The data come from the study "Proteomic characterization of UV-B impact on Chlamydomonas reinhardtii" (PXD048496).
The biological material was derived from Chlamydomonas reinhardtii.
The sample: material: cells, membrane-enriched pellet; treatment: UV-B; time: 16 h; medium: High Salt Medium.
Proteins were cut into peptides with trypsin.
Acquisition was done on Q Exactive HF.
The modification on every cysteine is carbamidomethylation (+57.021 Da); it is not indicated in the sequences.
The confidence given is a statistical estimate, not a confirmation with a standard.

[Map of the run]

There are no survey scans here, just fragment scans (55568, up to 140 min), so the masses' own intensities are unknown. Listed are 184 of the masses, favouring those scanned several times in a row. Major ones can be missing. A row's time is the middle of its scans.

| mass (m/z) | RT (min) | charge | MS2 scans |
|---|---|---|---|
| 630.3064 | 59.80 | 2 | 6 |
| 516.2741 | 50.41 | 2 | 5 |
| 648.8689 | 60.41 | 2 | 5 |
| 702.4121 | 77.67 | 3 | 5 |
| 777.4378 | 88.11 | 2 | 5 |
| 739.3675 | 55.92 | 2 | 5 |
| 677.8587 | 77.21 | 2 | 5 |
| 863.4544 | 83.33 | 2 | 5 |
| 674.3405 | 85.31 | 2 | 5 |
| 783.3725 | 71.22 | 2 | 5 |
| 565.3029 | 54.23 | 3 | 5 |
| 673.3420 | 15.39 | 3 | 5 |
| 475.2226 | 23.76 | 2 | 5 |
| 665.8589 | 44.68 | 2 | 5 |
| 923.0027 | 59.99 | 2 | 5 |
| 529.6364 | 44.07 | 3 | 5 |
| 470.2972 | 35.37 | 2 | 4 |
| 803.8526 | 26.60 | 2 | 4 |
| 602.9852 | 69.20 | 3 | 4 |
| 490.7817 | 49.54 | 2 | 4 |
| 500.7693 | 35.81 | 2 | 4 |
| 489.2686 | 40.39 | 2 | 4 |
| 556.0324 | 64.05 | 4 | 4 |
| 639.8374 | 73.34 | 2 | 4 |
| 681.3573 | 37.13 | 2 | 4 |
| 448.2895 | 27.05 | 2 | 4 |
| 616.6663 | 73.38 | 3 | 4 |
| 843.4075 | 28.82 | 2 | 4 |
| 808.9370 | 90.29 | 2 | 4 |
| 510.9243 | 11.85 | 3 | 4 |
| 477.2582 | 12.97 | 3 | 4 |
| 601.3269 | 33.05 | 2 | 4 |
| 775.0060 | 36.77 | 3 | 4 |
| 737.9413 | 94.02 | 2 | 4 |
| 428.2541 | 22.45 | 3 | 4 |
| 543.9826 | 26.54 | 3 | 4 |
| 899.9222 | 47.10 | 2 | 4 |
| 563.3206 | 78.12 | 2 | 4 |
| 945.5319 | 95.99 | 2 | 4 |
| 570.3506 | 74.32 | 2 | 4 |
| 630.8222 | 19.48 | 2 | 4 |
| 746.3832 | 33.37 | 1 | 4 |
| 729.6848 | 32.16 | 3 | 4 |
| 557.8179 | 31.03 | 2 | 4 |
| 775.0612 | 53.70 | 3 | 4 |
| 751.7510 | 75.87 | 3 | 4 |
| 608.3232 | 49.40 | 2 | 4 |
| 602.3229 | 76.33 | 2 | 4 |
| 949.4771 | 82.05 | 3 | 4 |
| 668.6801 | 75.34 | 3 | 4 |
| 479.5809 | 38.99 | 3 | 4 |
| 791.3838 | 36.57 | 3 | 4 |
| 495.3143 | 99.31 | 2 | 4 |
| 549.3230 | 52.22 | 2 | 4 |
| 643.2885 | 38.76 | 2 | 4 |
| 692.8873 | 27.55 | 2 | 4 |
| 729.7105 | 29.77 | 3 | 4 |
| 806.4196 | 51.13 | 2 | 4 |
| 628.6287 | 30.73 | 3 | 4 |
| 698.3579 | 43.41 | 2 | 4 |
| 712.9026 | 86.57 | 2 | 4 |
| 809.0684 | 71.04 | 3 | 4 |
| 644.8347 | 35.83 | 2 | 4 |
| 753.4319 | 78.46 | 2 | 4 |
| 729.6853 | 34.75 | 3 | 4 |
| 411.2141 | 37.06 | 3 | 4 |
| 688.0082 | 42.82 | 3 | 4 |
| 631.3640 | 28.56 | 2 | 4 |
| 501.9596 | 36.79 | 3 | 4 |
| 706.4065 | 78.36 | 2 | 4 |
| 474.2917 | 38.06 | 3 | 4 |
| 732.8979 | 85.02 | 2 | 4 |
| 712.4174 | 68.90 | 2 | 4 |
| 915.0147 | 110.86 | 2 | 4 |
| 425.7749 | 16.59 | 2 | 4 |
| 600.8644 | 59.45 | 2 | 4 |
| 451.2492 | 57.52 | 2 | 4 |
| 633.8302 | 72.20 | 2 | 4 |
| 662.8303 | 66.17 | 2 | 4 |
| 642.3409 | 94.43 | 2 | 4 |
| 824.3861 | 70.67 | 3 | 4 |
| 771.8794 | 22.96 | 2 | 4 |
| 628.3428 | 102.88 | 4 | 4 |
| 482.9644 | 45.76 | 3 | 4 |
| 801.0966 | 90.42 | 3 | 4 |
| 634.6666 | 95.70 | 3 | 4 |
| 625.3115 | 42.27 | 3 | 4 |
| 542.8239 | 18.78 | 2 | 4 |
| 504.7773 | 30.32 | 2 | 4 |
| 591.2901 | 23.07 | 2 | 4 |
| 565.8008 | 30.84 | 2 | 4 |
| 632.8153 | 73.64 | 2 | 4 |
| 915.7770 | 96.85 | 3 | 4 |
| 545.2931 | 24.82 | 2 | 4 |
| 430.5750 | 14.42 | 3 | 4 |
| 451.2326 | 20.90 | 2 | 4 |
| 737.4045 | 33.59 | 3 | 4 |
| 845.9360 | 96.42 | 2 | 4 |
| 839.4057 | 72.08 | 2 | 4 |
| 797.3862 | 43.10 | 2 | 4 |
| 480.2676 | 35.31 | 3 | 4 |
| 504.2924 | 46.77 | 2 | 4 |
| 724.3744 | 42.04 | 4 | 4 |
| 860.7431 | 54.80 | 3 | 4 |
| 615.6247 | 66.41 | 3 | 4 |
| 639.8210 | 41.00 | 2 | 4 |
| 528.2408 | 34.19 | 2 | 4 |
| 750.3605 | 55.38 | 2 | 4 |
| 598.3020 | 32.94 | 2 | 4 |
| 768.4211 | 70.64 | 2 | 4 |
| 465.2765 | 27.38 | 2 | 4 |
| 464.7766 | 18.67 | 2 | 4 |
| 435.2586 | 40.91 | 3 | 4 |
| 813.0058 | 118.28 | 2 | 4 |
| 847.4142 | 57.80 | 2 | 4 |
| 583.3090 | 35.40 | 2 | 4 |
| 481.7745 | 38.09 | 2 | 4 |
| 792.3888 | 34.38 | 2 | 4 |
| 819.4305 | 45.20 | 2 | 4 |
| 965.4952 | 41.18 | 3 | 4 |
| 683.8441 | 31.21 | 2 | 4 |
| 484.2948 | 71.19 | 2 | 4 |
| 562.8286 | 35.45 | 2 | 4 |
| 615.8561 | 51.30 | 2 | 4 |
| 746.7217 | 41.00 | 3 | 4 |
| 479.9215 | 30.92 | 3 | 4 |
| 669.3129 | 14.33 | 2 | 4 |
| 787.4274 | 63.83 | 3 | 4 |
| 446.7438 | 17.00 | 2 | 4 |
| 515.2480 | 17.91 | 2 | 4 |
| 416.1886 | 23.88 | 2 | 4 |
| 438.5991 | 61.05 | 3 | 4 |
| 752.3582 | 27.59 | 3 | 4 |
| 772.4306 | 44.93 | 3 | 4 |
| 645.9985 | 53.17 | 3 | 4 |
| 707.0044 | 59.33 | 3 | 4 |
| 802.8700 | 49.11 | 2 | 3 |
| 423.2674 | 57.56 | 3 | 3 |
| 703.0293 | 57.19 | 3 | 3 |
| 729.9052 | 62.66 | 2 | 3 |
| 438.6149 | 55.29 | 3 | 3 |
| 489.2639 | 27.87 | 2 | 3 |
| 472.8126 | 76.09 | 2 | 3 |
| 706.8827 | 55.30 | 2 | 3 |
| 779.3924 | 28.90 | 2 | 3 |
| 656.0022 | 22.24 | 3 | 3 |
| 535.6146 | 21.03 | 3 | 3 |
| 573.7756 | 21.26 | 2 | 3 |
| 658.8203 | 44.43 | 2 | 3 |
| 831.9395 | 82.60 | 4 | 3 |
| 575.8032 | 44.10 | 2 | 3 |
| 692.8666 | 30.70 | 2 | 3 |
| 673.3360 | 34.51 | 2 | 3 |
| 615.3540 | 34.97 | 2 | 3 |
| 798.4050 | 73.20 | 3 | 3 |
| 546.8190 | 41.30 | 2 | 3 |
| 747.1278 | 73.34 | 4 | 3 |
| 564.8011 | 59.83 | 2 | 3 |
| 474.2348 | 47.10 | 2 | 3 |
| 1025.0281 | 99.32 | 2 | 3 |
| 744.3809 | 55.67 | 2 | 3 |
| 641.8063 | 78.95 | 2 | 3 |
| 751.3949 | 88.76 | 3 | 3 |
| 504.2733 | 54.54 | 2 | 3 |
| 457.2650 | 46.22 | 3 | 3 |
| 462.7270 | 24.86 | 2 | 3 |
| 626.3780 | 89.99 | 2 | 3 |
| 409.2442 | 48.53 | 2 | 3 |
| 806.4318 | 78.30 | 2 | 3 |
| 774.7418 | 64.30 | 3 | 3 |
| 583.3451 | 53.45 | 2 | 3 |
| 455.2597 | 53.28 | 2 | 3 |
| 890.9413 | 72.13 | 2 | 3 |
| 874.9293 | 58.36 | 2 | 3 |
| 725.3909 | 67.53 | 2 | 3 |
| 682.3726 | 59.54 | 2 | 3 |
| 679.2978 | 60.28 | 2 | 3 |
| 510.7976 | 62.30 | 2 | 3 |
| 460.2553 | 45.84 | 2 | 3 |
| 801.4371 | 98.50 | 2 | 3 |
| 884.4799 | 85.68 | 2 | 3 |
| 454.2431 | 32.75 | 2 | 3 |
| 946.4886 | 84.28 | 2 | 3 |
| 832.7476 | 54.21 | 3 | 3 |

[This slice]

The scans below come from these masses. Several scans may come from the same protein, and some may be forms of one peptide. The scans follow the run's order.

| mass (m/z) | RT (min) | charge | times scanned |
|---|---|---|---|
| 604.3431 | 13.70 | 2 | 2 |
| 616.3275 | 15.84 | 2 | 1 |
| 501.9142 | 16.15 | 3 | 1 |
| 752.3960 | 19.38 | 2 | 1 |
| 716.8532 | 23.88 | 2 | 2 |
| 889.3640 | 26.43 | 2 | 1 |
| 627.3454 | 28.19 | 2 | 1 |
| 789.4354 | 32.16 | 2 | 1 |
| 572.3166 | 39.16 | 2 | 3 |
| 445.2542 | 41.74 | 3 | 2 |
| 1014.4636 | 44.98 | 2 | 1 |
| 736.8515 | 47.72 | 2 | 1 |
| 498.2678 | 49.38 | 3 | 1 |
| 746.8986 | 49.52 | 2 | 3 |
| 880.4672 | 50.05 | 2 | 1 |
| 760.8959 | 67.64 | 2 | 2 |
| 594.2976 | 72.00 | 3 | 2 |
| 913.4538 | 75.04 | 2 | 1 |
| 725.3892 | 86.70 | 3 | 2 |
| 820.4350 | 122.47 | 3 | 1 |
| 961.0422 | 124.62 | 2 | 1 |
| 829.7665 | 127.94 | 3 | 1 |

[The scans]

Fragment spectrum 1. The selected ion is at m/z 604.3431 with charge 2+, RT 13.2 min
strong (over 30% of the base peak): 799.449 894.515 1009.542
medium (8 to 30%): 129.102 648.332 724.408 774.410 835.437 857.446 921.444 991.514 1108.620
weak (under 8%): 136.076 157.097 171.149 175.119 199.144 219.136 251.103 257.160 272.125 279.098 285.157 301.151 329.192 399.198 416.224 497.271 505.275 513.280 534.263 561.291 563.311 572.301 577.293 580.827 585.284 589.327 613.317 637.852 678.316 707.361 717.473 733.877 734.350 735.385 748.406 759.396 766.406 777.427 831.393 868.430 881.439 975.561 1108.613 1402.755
Likeliest peptide: unknown

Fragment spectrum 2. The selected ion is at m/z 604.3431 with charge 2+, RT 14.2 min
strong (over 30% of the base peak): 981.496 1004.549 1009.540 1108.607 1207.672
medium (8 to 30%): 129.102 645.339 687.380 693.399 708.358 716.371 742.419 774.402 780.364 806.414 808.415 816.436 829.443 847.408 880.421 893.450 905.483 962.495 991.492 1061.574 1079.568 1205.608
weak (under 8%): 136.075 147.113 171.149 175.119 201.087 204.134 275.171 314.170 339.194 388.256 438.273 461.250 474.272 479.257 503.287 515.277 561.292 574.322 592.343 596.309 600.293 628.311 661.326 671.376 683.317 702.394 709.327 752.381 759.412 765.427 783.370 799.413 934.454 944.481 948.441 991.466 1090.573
Likeliest peptide: VVD[Dehydrated]GLARPVDGK 0.60; alternatively another sequence or form 0.40
Fragment ions: 129.102 [y1-18]; 147.113 [y1]; 171.149 [a2]; 204.134 [y2]; 515.277 [y5]; 671.376 [y6]; 693.399 [b7]; 742.419 [y7]; 1004.549 [b10]; 1009.540 [y10]; 1061.574 [b11]; 1108.607 [y11]; 1207.672 [prec]

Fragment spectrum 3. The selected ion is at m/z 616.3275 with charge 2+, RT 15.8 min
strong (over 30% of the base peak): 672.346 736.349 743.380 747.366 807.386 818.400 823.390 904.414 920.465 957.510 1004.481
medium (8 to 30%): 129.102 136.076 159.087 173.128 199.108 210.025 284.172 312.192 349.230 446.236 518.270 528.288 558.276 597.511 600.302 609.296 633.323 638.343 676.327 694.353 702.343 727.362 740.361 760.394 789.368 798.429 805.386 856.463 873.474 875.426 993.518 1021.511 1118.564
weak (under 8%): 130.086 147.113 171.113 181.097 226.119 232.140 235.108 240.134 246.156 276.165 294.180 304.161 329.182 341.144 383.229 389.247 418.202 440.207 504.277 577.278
Likeliest peptide: IPTIAAM[Oxidation]AYHK 0.99
Fragment ions: 129.102 [y1-18]; 130.086 [y1-17]; 136.076 [Y immonium]; 147.113 [y1]; 284.172 [y2]; 294.180 [b3-18]; 312.192 [b3]; 383.229 [PTIA internal]; 518.270 [y4]; 672.346 [y6-64]; 736.349 [y6]; 743.380 [y7-64]; 807.386 [y7]; 856.463 [y8-64]; 920.465 [y8]; 957.510 [y9-64]; 1004.481 [y9-17]; 1021.511 [y9]; 1118.564 [y10]

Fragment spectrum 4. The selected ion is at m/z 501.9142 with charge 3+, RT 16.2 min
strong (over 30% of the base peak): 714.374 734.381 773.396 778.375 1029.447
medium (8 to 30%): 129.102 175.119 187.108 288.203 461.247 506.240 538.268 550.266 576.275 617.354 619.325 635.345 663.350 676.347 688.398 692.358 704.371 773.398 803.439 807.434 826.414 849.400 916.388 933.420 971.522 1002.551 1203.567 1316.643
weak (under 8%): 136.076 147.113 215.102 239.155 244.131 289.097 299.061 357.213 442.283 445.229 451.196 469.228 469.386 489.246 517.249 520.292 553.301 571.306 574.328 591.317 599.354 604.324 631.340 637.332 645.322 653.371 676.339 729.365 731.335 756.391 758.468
Likeliest peptide: DVDKLCPGLCQAK 0.99
Fragment ions: 129.102 [y1-18]; 147.113 [y1]; 187.108 [a2]; 215.102 [b2]; 357.213 [DKL internal]; 506.240 [y4]; 553.301 [b5-18]; 571.306 [b5]; 619.325 [y5]; 645.322 [y11^2+]; 676.347 [y6]; 731.335 [b6]; 773.398 [y7]; 916.388 [y8-17]; 933.420 [y8]

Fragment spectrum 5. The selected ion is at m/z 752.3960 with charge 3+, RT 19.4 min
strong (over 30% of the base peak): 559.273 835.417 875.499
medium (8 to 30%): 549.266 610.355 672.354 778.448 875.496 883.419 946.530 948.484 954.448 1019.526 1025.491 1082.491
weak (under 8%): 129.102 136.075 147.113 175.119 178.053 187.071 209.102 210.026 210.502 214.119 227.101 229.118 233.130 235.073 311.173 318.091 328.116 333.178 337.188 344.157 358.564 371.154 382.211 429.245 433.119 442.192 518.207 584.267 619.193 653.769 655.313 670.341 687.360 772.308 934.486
Likeliest peptide: AAAPASVSAPSADAAAAPPAPAPTPK 0.90
Fragment ions: 129.102 [y1-18]; 147.113 [y1]; 187.071 [AD internal]; 214.119 [b3]; 311.173 [b4]; 337.188 [AAPP internal]; 371.154 [PSAD internal]; 382.211 [b5]; 429.245 [y9-18^2+]; 442.192 [PSADA internal]; 610.355 [y6]; 778.448 [y8]; 875.499 [y9]; 946.530 [y10]

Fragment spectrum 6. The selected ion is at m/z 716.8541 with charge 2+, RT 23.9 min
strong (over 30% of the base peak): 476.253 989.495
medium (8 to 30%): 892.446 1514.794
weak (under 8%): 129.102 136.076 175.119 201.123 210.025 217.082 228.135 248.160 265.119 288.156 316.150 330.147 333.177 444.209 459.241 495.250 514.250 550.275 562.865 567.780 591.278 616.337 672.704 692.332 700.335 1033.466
Likeliest peptide: TDVQPSLTDPMTK 0.99
Fragment ions: 129.102 [y1-18]; 201.123 [SL internal]; 217.082 [b2]; 228.135 [VQ internal]; 248.160 [y2]; 288.156 [a3]; 316.150 [b3]; 330.147 [PMT internal]; 444.209 [b4]; 476.253 [y4]; 495.250 [y9^2+]; 514.250 [PSLTD internal]; 550.275 [y10-18^2+]; 591.278 [y5]; 692.332 [y6]; 892.446 [y8]; 989.495 [y9]

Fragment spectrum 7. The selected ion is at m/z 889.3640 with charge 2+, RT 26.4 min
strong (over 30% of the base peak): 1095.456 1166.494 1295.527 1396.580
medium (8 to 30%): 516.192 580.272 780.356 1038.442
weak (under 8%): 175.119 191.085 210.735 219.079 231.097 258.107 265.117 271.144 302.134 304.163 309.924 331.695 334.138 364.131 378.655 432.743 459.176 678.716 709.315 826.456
Likeliest peptide: unidentified

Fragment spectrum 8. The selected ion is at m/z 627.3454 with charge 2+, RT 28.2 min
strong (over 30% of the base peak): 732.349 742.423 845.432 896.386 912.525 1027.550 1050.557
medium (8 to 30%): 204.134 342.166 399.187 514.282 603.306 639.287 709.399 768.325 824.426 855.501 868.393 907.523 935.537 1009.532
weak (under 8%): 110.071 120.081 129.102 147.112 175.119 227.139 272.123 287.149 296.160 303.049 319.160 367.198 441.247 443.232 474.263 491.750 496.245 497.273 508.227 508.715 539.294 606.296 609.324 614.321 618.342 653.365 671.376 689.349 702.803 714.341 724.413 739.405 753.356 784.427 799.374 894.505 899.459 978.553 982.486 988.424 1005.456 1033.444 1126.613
Likeliest peptide: [Formyl]-VVDGLARPVDGK 0.85; alternatively another sequence or form 0.15
Fragment ions: 129.102 [y1-18]; 147.112 [y1]; 204.134 [y2]; 227.139 [b2]; 272.123 [VDG internal]; 319.160 [y3]; 342.166 [b3]; 399.187 [b4]; 497.273 [y5-18]; 514.282 [y10^2+]; 618.342 [prec-18^2+]; 653.365 [y6-18]; 671.376 [y6]; 724.413 [y7-18]; 739.405 [b7]; 742.423 [y7]; 855.501 [y8]; 894.505 [y9-18]; 912.525 [y9]; 935.537 [b9]; 1009.532 [y10-18]; 1027.550 [y10]; 1050.557 [b10]; 1126.613 [y11]

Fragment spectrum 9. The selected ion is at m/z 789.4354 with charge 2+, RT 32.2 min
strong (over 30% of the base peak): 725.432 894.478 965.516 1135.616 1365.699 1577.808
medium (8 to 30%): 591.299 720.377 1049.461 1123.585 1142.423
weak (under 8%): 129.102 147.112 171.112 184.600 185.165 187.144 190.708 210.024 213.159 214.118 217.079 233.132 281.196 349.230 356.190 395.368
Likeliest peptide: VLTEGLAPSVAHLDR 0.90
Fragment ions: 171.112 [GL internal]; 185.165 [a2]; 213.159 [b2]; 894.478 [y8]; 965.516 [y9]; 1135.616 [y11]; 1365.699 [y13]

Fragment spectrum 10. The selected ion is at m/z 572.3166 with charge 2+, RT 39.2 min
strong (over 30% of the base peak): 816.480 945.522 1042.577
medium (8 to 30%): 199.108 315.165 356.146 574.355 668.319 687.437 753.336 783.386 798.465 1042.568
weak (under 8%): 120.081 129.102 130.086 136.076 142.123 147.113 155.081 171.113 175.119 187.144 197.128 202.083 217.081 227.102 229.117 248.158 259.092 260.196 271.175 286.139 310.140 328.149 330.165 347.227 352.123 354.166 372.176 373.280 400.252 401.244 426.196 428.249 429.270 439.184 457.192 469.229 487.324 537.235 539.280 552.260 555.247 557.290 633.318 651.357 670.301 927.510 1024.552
Likeliest peptide: TPEELSNLIK 0.99
Fragment ions: 129.102 [y1-18]; 130.086 [y1-17]; 147.113 [y1]; 171.113 [a2]; 199.108 [b2]; 202.083 [SN internal]; 227.102 [PE internal]; 259.092 [EE internal]; 260.196 [y2]; 310.140 [b3-18]; 315.165 [LSN internal]; 328.149 [b3]; 330.165 [ELS internal]; 354.166 [EEL-18 internal]; 356.146 [PEE internal]; 372.176 [EEL internal]; 373.280 [y3]; 428.249 [LSNL internal]; 439.184 [b4-18]; 457.192 [b4]; 469.229 [PEEL internal]; 487.324 [y4]; 552.260 [b5-18]; 574.355 [y5]; 670.301 [PEELSN internal]; 687.437 [y6]; 753.336 [b7-18]; 798.465 [y7-18]; 816.480 [y7]; 927.510 [y8-18]; 945.522 [y8]; 1042.577 [y9]

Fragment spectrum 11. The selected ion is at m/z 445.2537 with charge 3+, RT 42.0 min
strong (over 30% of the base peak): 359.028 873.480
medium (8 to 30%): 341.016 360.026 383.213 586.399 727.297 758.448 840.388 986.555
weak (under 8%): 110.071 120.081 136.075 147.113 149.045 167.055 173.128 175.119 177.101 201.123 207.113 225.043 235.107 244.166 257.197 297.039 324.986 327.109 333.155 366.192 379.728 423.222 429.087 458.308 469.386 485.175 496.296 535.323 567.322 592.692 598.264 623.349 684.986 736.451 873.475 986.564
Likeliest peptide: ISFIDGDKGILR 0.99
Fragment ions: 120.081 [F immonium]; 173.128 [a2]; 175.119 [y1]; 201.123 [b2]; 379.728 [y7^2+]; 458.308 [y4]; 567.322 [y10^2+]; 586.399 [y5]; 758.448 [y7]; 873.480 [y8]; 986.564 [y9]

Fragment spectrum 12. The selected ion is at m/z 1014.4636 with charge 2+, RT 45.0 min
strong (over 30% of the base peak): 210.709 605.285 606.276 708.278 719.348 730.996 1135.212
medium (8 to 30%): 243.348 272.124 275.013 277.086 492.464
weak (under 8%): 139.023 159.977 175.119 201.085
Likeliest peptide: M[Oxidation]EVSNYNNDILLAEACR 0.90
Fragment ions: 175.119 [y1]; 272.124 [AEA internal]; 277.086 [b2]; 606.276 [y5]; 719.348 [y6]

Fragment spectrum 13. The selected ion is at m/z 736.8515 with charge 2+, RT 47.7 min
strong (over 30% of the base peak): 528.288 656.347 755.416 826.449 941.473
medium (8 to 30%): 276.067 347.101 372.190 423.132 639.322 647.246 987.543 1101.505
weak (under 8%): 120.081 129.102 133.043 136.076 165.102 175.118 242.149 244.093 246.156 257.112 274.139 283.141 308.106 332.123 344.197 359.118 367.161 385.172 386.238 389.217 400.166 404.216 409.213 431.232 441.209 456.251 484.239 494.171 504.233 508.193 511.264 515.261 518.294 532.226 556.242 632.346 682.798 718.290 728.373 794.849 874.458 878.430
Likeliest peptide: [Gln->pyro-Glu]-QLFCDAVQPGQAR 0.99
Fragment ions: 120.081 [F immonium]; 133.043 [C(cam) immonium]; 175.118 [y1]; 246.156 [y2]; 283.141 [QPG internal]; 308.106 [FC internal]; 344.197 [a3]; 347.101 [CDA internal]; 372.190 [b3]; 423.132 [FCD internal]; 431.232 [y4]; 494.171 [FCDA internal]; 511.264 [y5-17]; 528.288 [y5]; 532.226 [b4]; 639.322 [y6-17]; 647.246 [b5]; 656.347 [y6]; 718.290 [b6]; 755.416 [y7]; 826.449 [y8]; 941.473 [y9]; 1101.505 [y10]

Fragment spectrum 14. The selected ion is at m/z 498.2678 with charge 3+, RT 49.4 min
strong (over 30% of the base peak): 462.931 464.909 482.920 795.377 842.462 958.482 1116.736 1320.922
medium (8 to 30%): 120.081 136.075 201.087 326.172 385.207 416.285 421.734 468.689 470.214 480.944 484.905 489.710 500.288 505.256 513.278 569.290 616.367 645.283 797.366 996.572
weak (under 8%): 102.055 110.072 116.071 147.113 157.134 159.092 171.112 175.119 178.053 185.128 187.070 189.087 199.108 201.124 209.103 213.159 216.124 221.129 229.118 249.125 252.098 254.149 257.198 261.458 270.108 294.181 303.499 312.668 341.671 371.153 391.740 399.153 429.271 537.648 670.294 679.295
Likeliest peptide: STLTFTPEAEGLVK 0.90
Fragment ions: 102.055 [E immonium]; 120.081 [F immonium]; 147.113 [y1]; 189.087 [b2]; 385.207 [b4-18]; 416.285 [y4]; 421.734 [y8^2+]; 616.367 [y6]; 842.462 [y8]

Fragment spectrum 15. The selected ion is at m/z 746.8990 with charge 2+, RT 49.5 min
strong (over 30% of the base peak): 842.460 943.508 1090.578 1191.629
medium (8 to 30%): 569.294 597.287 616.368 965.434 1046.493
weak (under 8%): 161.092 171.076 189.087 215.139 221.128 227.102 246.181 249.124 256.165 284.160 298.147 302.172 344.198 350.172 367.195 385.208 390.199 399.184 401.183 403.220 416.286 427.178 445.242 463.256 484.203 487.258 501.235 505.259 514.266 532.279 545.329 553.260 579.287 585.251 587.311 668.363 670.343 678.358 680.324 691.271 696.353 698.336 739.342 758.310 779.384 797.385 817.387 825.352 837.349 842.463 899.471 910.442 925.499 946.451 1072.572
The same neutral mass as scan 14, in a different charge state and at about the same time. Shared peaks include scan 14's b2, y4, y6 and y8.
Likeliest peptide: STLTFTPEAEGLVK 0.99
Fragment ions: 161.092 [a2]; 171.076 [b2-18]; 189.087 [b2]; 215.139 [TL internal]; 221.128 [TF-28 internal]; 227.102 [PE internal]; 246.181 [y2]; 249.124 [TF internal]; 284.160 [b3-18]; 302.172 [b3]; 350.172 [TFT internal]; 385.208 [b4-18]; 403.220 [b4]; 416.286 [y4]; 463.256 [y9-18^2+]; 484.203 [PEAEG internal]; 532.279 [b5-18]; 545.329 [y5]; 587.311 [y11-18^2+]; 597.287 [PEAEGL internal]; 616.368 [y6]; 842.460 [y8]; 925.499 [y9-18]; 943.508 [y9]; 1072.572 [y10-18]; 1090.578 [y10]; 1191.629 [y11]
Probably mixed in: AGALNVPEWYDAGK, charge 2, m/z 745.87; its peaks: 390.199 [y4]; 553.260 [y5]; 739.342 [y6]; 965.434 [y8]

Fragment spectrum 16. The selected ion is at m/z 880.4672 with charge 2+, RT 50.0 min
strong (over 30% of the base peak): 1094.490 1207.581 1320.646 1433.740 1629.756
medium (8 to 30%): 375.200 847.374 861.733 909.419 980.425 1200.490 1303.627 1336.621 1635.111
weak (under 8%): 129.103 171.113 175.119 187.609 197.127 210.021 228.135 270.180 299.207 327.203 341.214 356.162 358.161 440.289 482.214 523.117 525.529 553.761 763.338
Likeliest peptide: AVGVILINAQQYDAER 0.99
Fragment ions: 171.113 [b2]; 175.119 [y1]; 228.135 [b3]; 270.180 [GVI internal]; 299.207 [a4]; 327.203 [b4]; 375.200 [y3]; 440.289 [b5]; 482.214 [y8-17^2+]; 763.338 [y6-18]; 909.419 [y7]; 1094.490 [y9]; 1207.581 [y10]; 1303.627 [y11-17]; 1320.646 [y11]; 1433.740 [y12]

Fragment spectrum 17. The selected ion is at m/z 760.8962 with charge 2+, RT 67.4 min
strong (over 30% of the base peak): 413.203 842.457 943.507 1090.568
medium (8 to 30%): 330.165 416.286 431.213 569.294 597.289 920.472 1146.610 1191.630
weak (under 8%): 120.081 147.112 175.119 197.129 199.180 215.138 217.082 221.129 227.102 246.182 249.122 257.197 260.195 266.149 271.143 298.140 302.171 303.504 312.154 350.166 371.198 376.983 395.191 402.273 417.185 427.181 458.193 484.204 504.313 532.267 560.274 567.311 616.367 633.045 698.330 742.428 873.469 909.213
Relative to scan 15, the neutral mass is about 27.99 Da heavier. Recurring here: that scan's y2, y4, y6, y8, y9, y10 and y11. Moved by the same mass: that scan's b2 to 217.082, b3 to 330.165, b4 to 431.213.
Likeliest peptide: [Formyl]-STLTFTPEAEGLVK 0.85; alternatively another sequence or form 0.15
Fragment ions: 120.081 [F immonium]; 147.112 [y1]; 197.129 [TL-18 internal]; 215.138 [TL internal]; 217.082 [b2]; 221.129 [TF-28 internal]; 227.102 [PE internal]; 246.182 [y2]; 249.122 [TF internal]; 298.140 [PEA internal]; 302.171 [a3]; 312.154 [b3-18]; 330.165 [b3]; 413.203 [b4-18]; 416.286 [y4]; 427.181 [PEAE internal]; 431.213 [b4]; 484.204 [PEAEG internal]; 560.274 [b5-18]; 597.289 [PEAEGL internal]; 616.367 [y6]; 842.457 [y8]; 943.507 [y9]; 1090.568 [y10]; 1191.630 [y11]

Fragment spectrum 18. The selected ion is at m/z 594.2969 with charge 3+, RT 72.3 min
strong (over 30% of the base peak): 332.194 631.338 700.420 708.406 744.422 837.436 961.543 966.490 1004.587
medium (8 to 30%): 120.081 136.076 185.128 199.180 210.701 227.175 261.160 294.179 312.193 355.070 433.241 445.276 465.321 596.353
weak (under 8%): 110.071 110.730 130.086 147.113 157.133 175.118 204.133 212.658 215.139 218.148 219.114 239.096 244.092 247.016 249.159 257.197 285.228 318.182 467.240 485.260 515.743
Likeliest peptide: [Gln->pyro-Glu]-QAINEYLEEFKSQAK 0.90
Fragment ions: 120.081 [F immonium]; 130.086 [y1-17]; 136.076 [Y immonium]; 147.113 [y1]; 218.148 [y2]; 433.241 [y4]; 708.406 [y6]; 837.436 [y7]; 966.490 [y8]

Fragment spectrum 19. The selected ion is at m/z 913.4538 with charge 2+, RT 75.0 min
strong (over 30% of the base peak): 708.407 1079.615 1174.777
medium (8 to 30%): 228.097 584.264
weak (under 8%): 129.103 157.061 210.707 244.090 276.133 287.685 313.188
Likeliest peptide: [Formyl]-QAINEYLEEFKSQAK 0.40; alternatively another sequence or form 0.60
Fragment ions: 129.103 [y1-18]; 157.061 [b1]; 228.097 [b2]; 313.188 [a3]; 584.264 [b5]; 708.407 [y6]

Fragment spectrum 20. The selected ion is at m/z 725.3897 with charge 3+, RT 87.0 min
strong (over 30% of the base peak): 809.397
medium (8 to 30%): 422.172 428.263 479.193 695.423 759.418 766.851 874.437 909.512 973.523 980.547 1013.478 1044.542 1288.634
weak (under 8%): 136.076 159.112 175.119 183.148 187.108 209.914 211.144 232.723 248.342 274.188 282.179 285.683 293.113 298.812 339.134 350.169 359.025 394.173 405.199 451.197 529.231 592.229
Likeliest peptide: SVYEPLATGLVAVDAM[Oxidation]IPVGR 0.90
Fragment ions: 136.076 [Y immonium]; 159.112 [a2]; 175.119 [y1]; 187.108 [b2]; 282.179 [PLA internal]; 350.169 [b3]; 428.263 [y4]; 695.423 [y7-64]; 759.418 [y7]; 874.437 [y8]; 909.512 [y9-64]; 973.523 [y9]; 980.547 [y10-64]; 1044.542 [y10]

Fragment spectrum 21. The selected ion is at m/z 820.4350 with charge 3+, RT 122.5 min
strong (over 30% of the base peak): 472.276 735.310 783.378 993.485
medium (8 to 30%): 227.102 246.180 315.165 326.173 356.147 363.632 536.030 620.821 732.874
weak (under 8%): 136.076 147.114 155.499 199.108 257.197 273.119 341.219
Likeliest peptide: TPEELSNLIKDLIEQYTPEVK 0.90
Fragment ions: 136.076 [Y immonium]; 147.114 [y1]; 199.108 [b2]; 227.102 [PE internal]; 246.180 [y2]; 315.165 [LSN internal]; 326.173 [PEV internal]; 341.219 [NLI internal]; 356.147 [PEE internal]; 472.276 [y4]; 620.821 [b11^2+]; 993.485 [y8]

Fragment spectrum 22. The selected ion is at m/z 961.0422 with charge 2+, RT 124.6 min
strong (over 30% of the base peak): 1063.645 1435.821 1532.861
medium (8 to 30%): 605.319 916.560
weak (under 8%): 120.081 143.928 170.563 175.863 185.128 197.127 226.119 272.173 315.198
Likeliest peptide: ALGFPPQFFTVLFAIPR 0.90
Fragment ions: 120.081 [F immonium]; 185.128 [b2]; 226.119 [PQ internal]; 272.173 [y2]; 916.560 [y8]; 1063.645 [y9]; 1435.821 [y12]; 1532.861 [y13]

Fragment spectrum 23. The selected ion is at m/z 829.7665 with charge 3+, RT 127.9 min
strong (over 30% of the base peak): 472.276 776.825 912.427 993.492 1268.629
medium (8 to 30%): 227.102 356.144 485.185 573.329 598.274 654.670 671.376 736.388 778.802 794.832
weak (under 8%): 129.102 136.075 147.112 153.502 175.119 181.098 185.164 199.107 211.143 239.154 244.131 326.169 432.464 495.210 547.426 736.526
Relative to scan 21, the neutral mass is about 27.99 Da heavier. Recurring here: that scan's y1, y4 and y8. Moved by the same mass: that scan's b2 to 227.102.
Likeliest peptide: [Formyl]-TPEELSNLIKDLIEQYTPEVK 0.85; alternatively another sequence or form 0.15
Fragment ions: 129.102 [y1-18]; 136.075 [Y immonium]; 147.112 [y1]; 199.107 [a2]; 227.102 [b2]; 244.131 [KD internal]; 326.169 [PEV internal]; 356.144 [b3]; 472.276 [y4]; 485.185 [b4]; 573.329 [y5]; 598.274 [b5]; 736.388 [y6]; 912.427 [b8]; 993.492 [y8]; 1268.629 [b11]

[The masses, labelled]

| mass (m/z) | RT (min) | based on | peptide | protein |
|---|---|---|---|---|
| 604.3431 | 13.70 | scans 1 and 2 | VVD[Dehydrated]GLARPVDGK (uncertain) | atpA, if the peptide is right |
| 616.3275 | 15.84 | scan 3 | IPTIAAM[Oxidation]AYHK | Citrate synthase (A0A2K3DVJ7) |
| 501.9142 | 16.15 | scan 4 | DVDKLCPGLCQAK | Golgi apparatus protein 1 (A0A2K3D2H8) |
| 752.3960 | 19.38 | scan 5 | AAAPASVSAPSADAAAAPPAPAPTPK | GYF domain-containing protein (A0A2K3DEK7) |
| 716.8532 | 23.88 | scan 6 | TDVQPSLTDPMTK | Hydroxyproline-rich cell wall protein (A0A2K3CSD7) |
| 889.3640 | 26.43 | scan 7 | unlabelled | - |
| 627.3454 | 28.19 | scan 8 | [Formyl]-VVDGLARPVDGK | atpA |
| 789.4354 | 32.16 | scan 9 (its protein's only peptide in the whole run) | VLTEGLAPSVAHLDR | Uncharacterized protein (A8I382) (rests on one peptide) |
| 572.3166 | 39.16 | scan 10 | TPEELSNLIK | atpA |
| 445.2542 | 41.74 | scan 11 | ISFIDGDKGILR | Citrate synthase (A0A2K3DVJ7) |
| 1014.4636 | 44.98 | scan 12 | M[Oxidation]EVSNYNNDILLAEACR | Golgi apparatus protein 1 (A0A2K3D2H8) |
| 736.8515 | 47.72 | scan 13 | [Gln->pyro-Glu]-QLFCDAVQPGQAR | Golgi apparatus protein 1 (A0A2K3D2H8) |
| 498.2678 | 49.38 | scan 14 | STLTFTPEAEGLVK | atpA |
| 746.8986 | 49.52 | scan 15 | STLTFTPEAEGLVK | atpA |
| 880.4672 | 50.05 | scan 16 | AVGVILINAQQYDAER | GYF domain-containing protein (A0A2K3DEK7) |
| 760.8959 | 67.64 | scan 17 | [Formyl]-STLTFTPEAEGLVK | atpA |
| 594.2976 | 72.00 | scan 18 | [Gln->pyro-Glu]-QAINEYLEEFKSQAK | atpA |
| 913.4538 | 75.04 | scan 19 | [Formyl]-QAINEYLEEFKSQAK (only a guess) | atpA, if the peptide is right |
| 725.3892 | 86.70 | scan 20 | SVYEPLATGLVAVDAM[Oxidation]IPVGR | atpA |
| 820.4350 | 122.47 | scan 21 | TPEELSNLIKDLIEQYTPEVK | atpA |
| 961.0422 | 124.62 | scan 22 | ALGFPPQFFTVLFAIPR | Citrate synthase (A0A2K3DVJ7) |
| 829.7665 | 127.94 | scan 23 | [Formyl]-TPEELSNLIKDLIEQYTPEVK | atpA |

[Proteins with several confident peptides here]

- Scans 3, 11 and 22: 3 peptides of Citrate synthase (CHLRE_03g149100v5, A0A2K3DVJ7). These scans cover residues 92-103, 211-221 and 412-428 of its 495 residues.
- Scans 4, 12 and 13: 3 peptides of Golgi apparatus protein 1 (CHLRE_12g512000v5, A0A2K3D2H8). These scans cover residues 691-703, 738-754 and 816-828 of its 1094 residues.
- Scans 5 and 16: 2 peptides of GYF domain-containing protein (CHLRE_09g396326v5, A0A2K3DEK7). These scans cover residues 601-616 and 1065-1090 of its 1173 residues.
- Scans 8, 10, 14, 15, 17, 18, 20, 21 and 23: 6 peptides of ATP synthase subunit alpha, chloroplastic (atpA, P26526). These scans cover residues 5-25, 108-119, 142-162 and 478-506 of its 508 residues. Scans 2 and 19 may belong here too.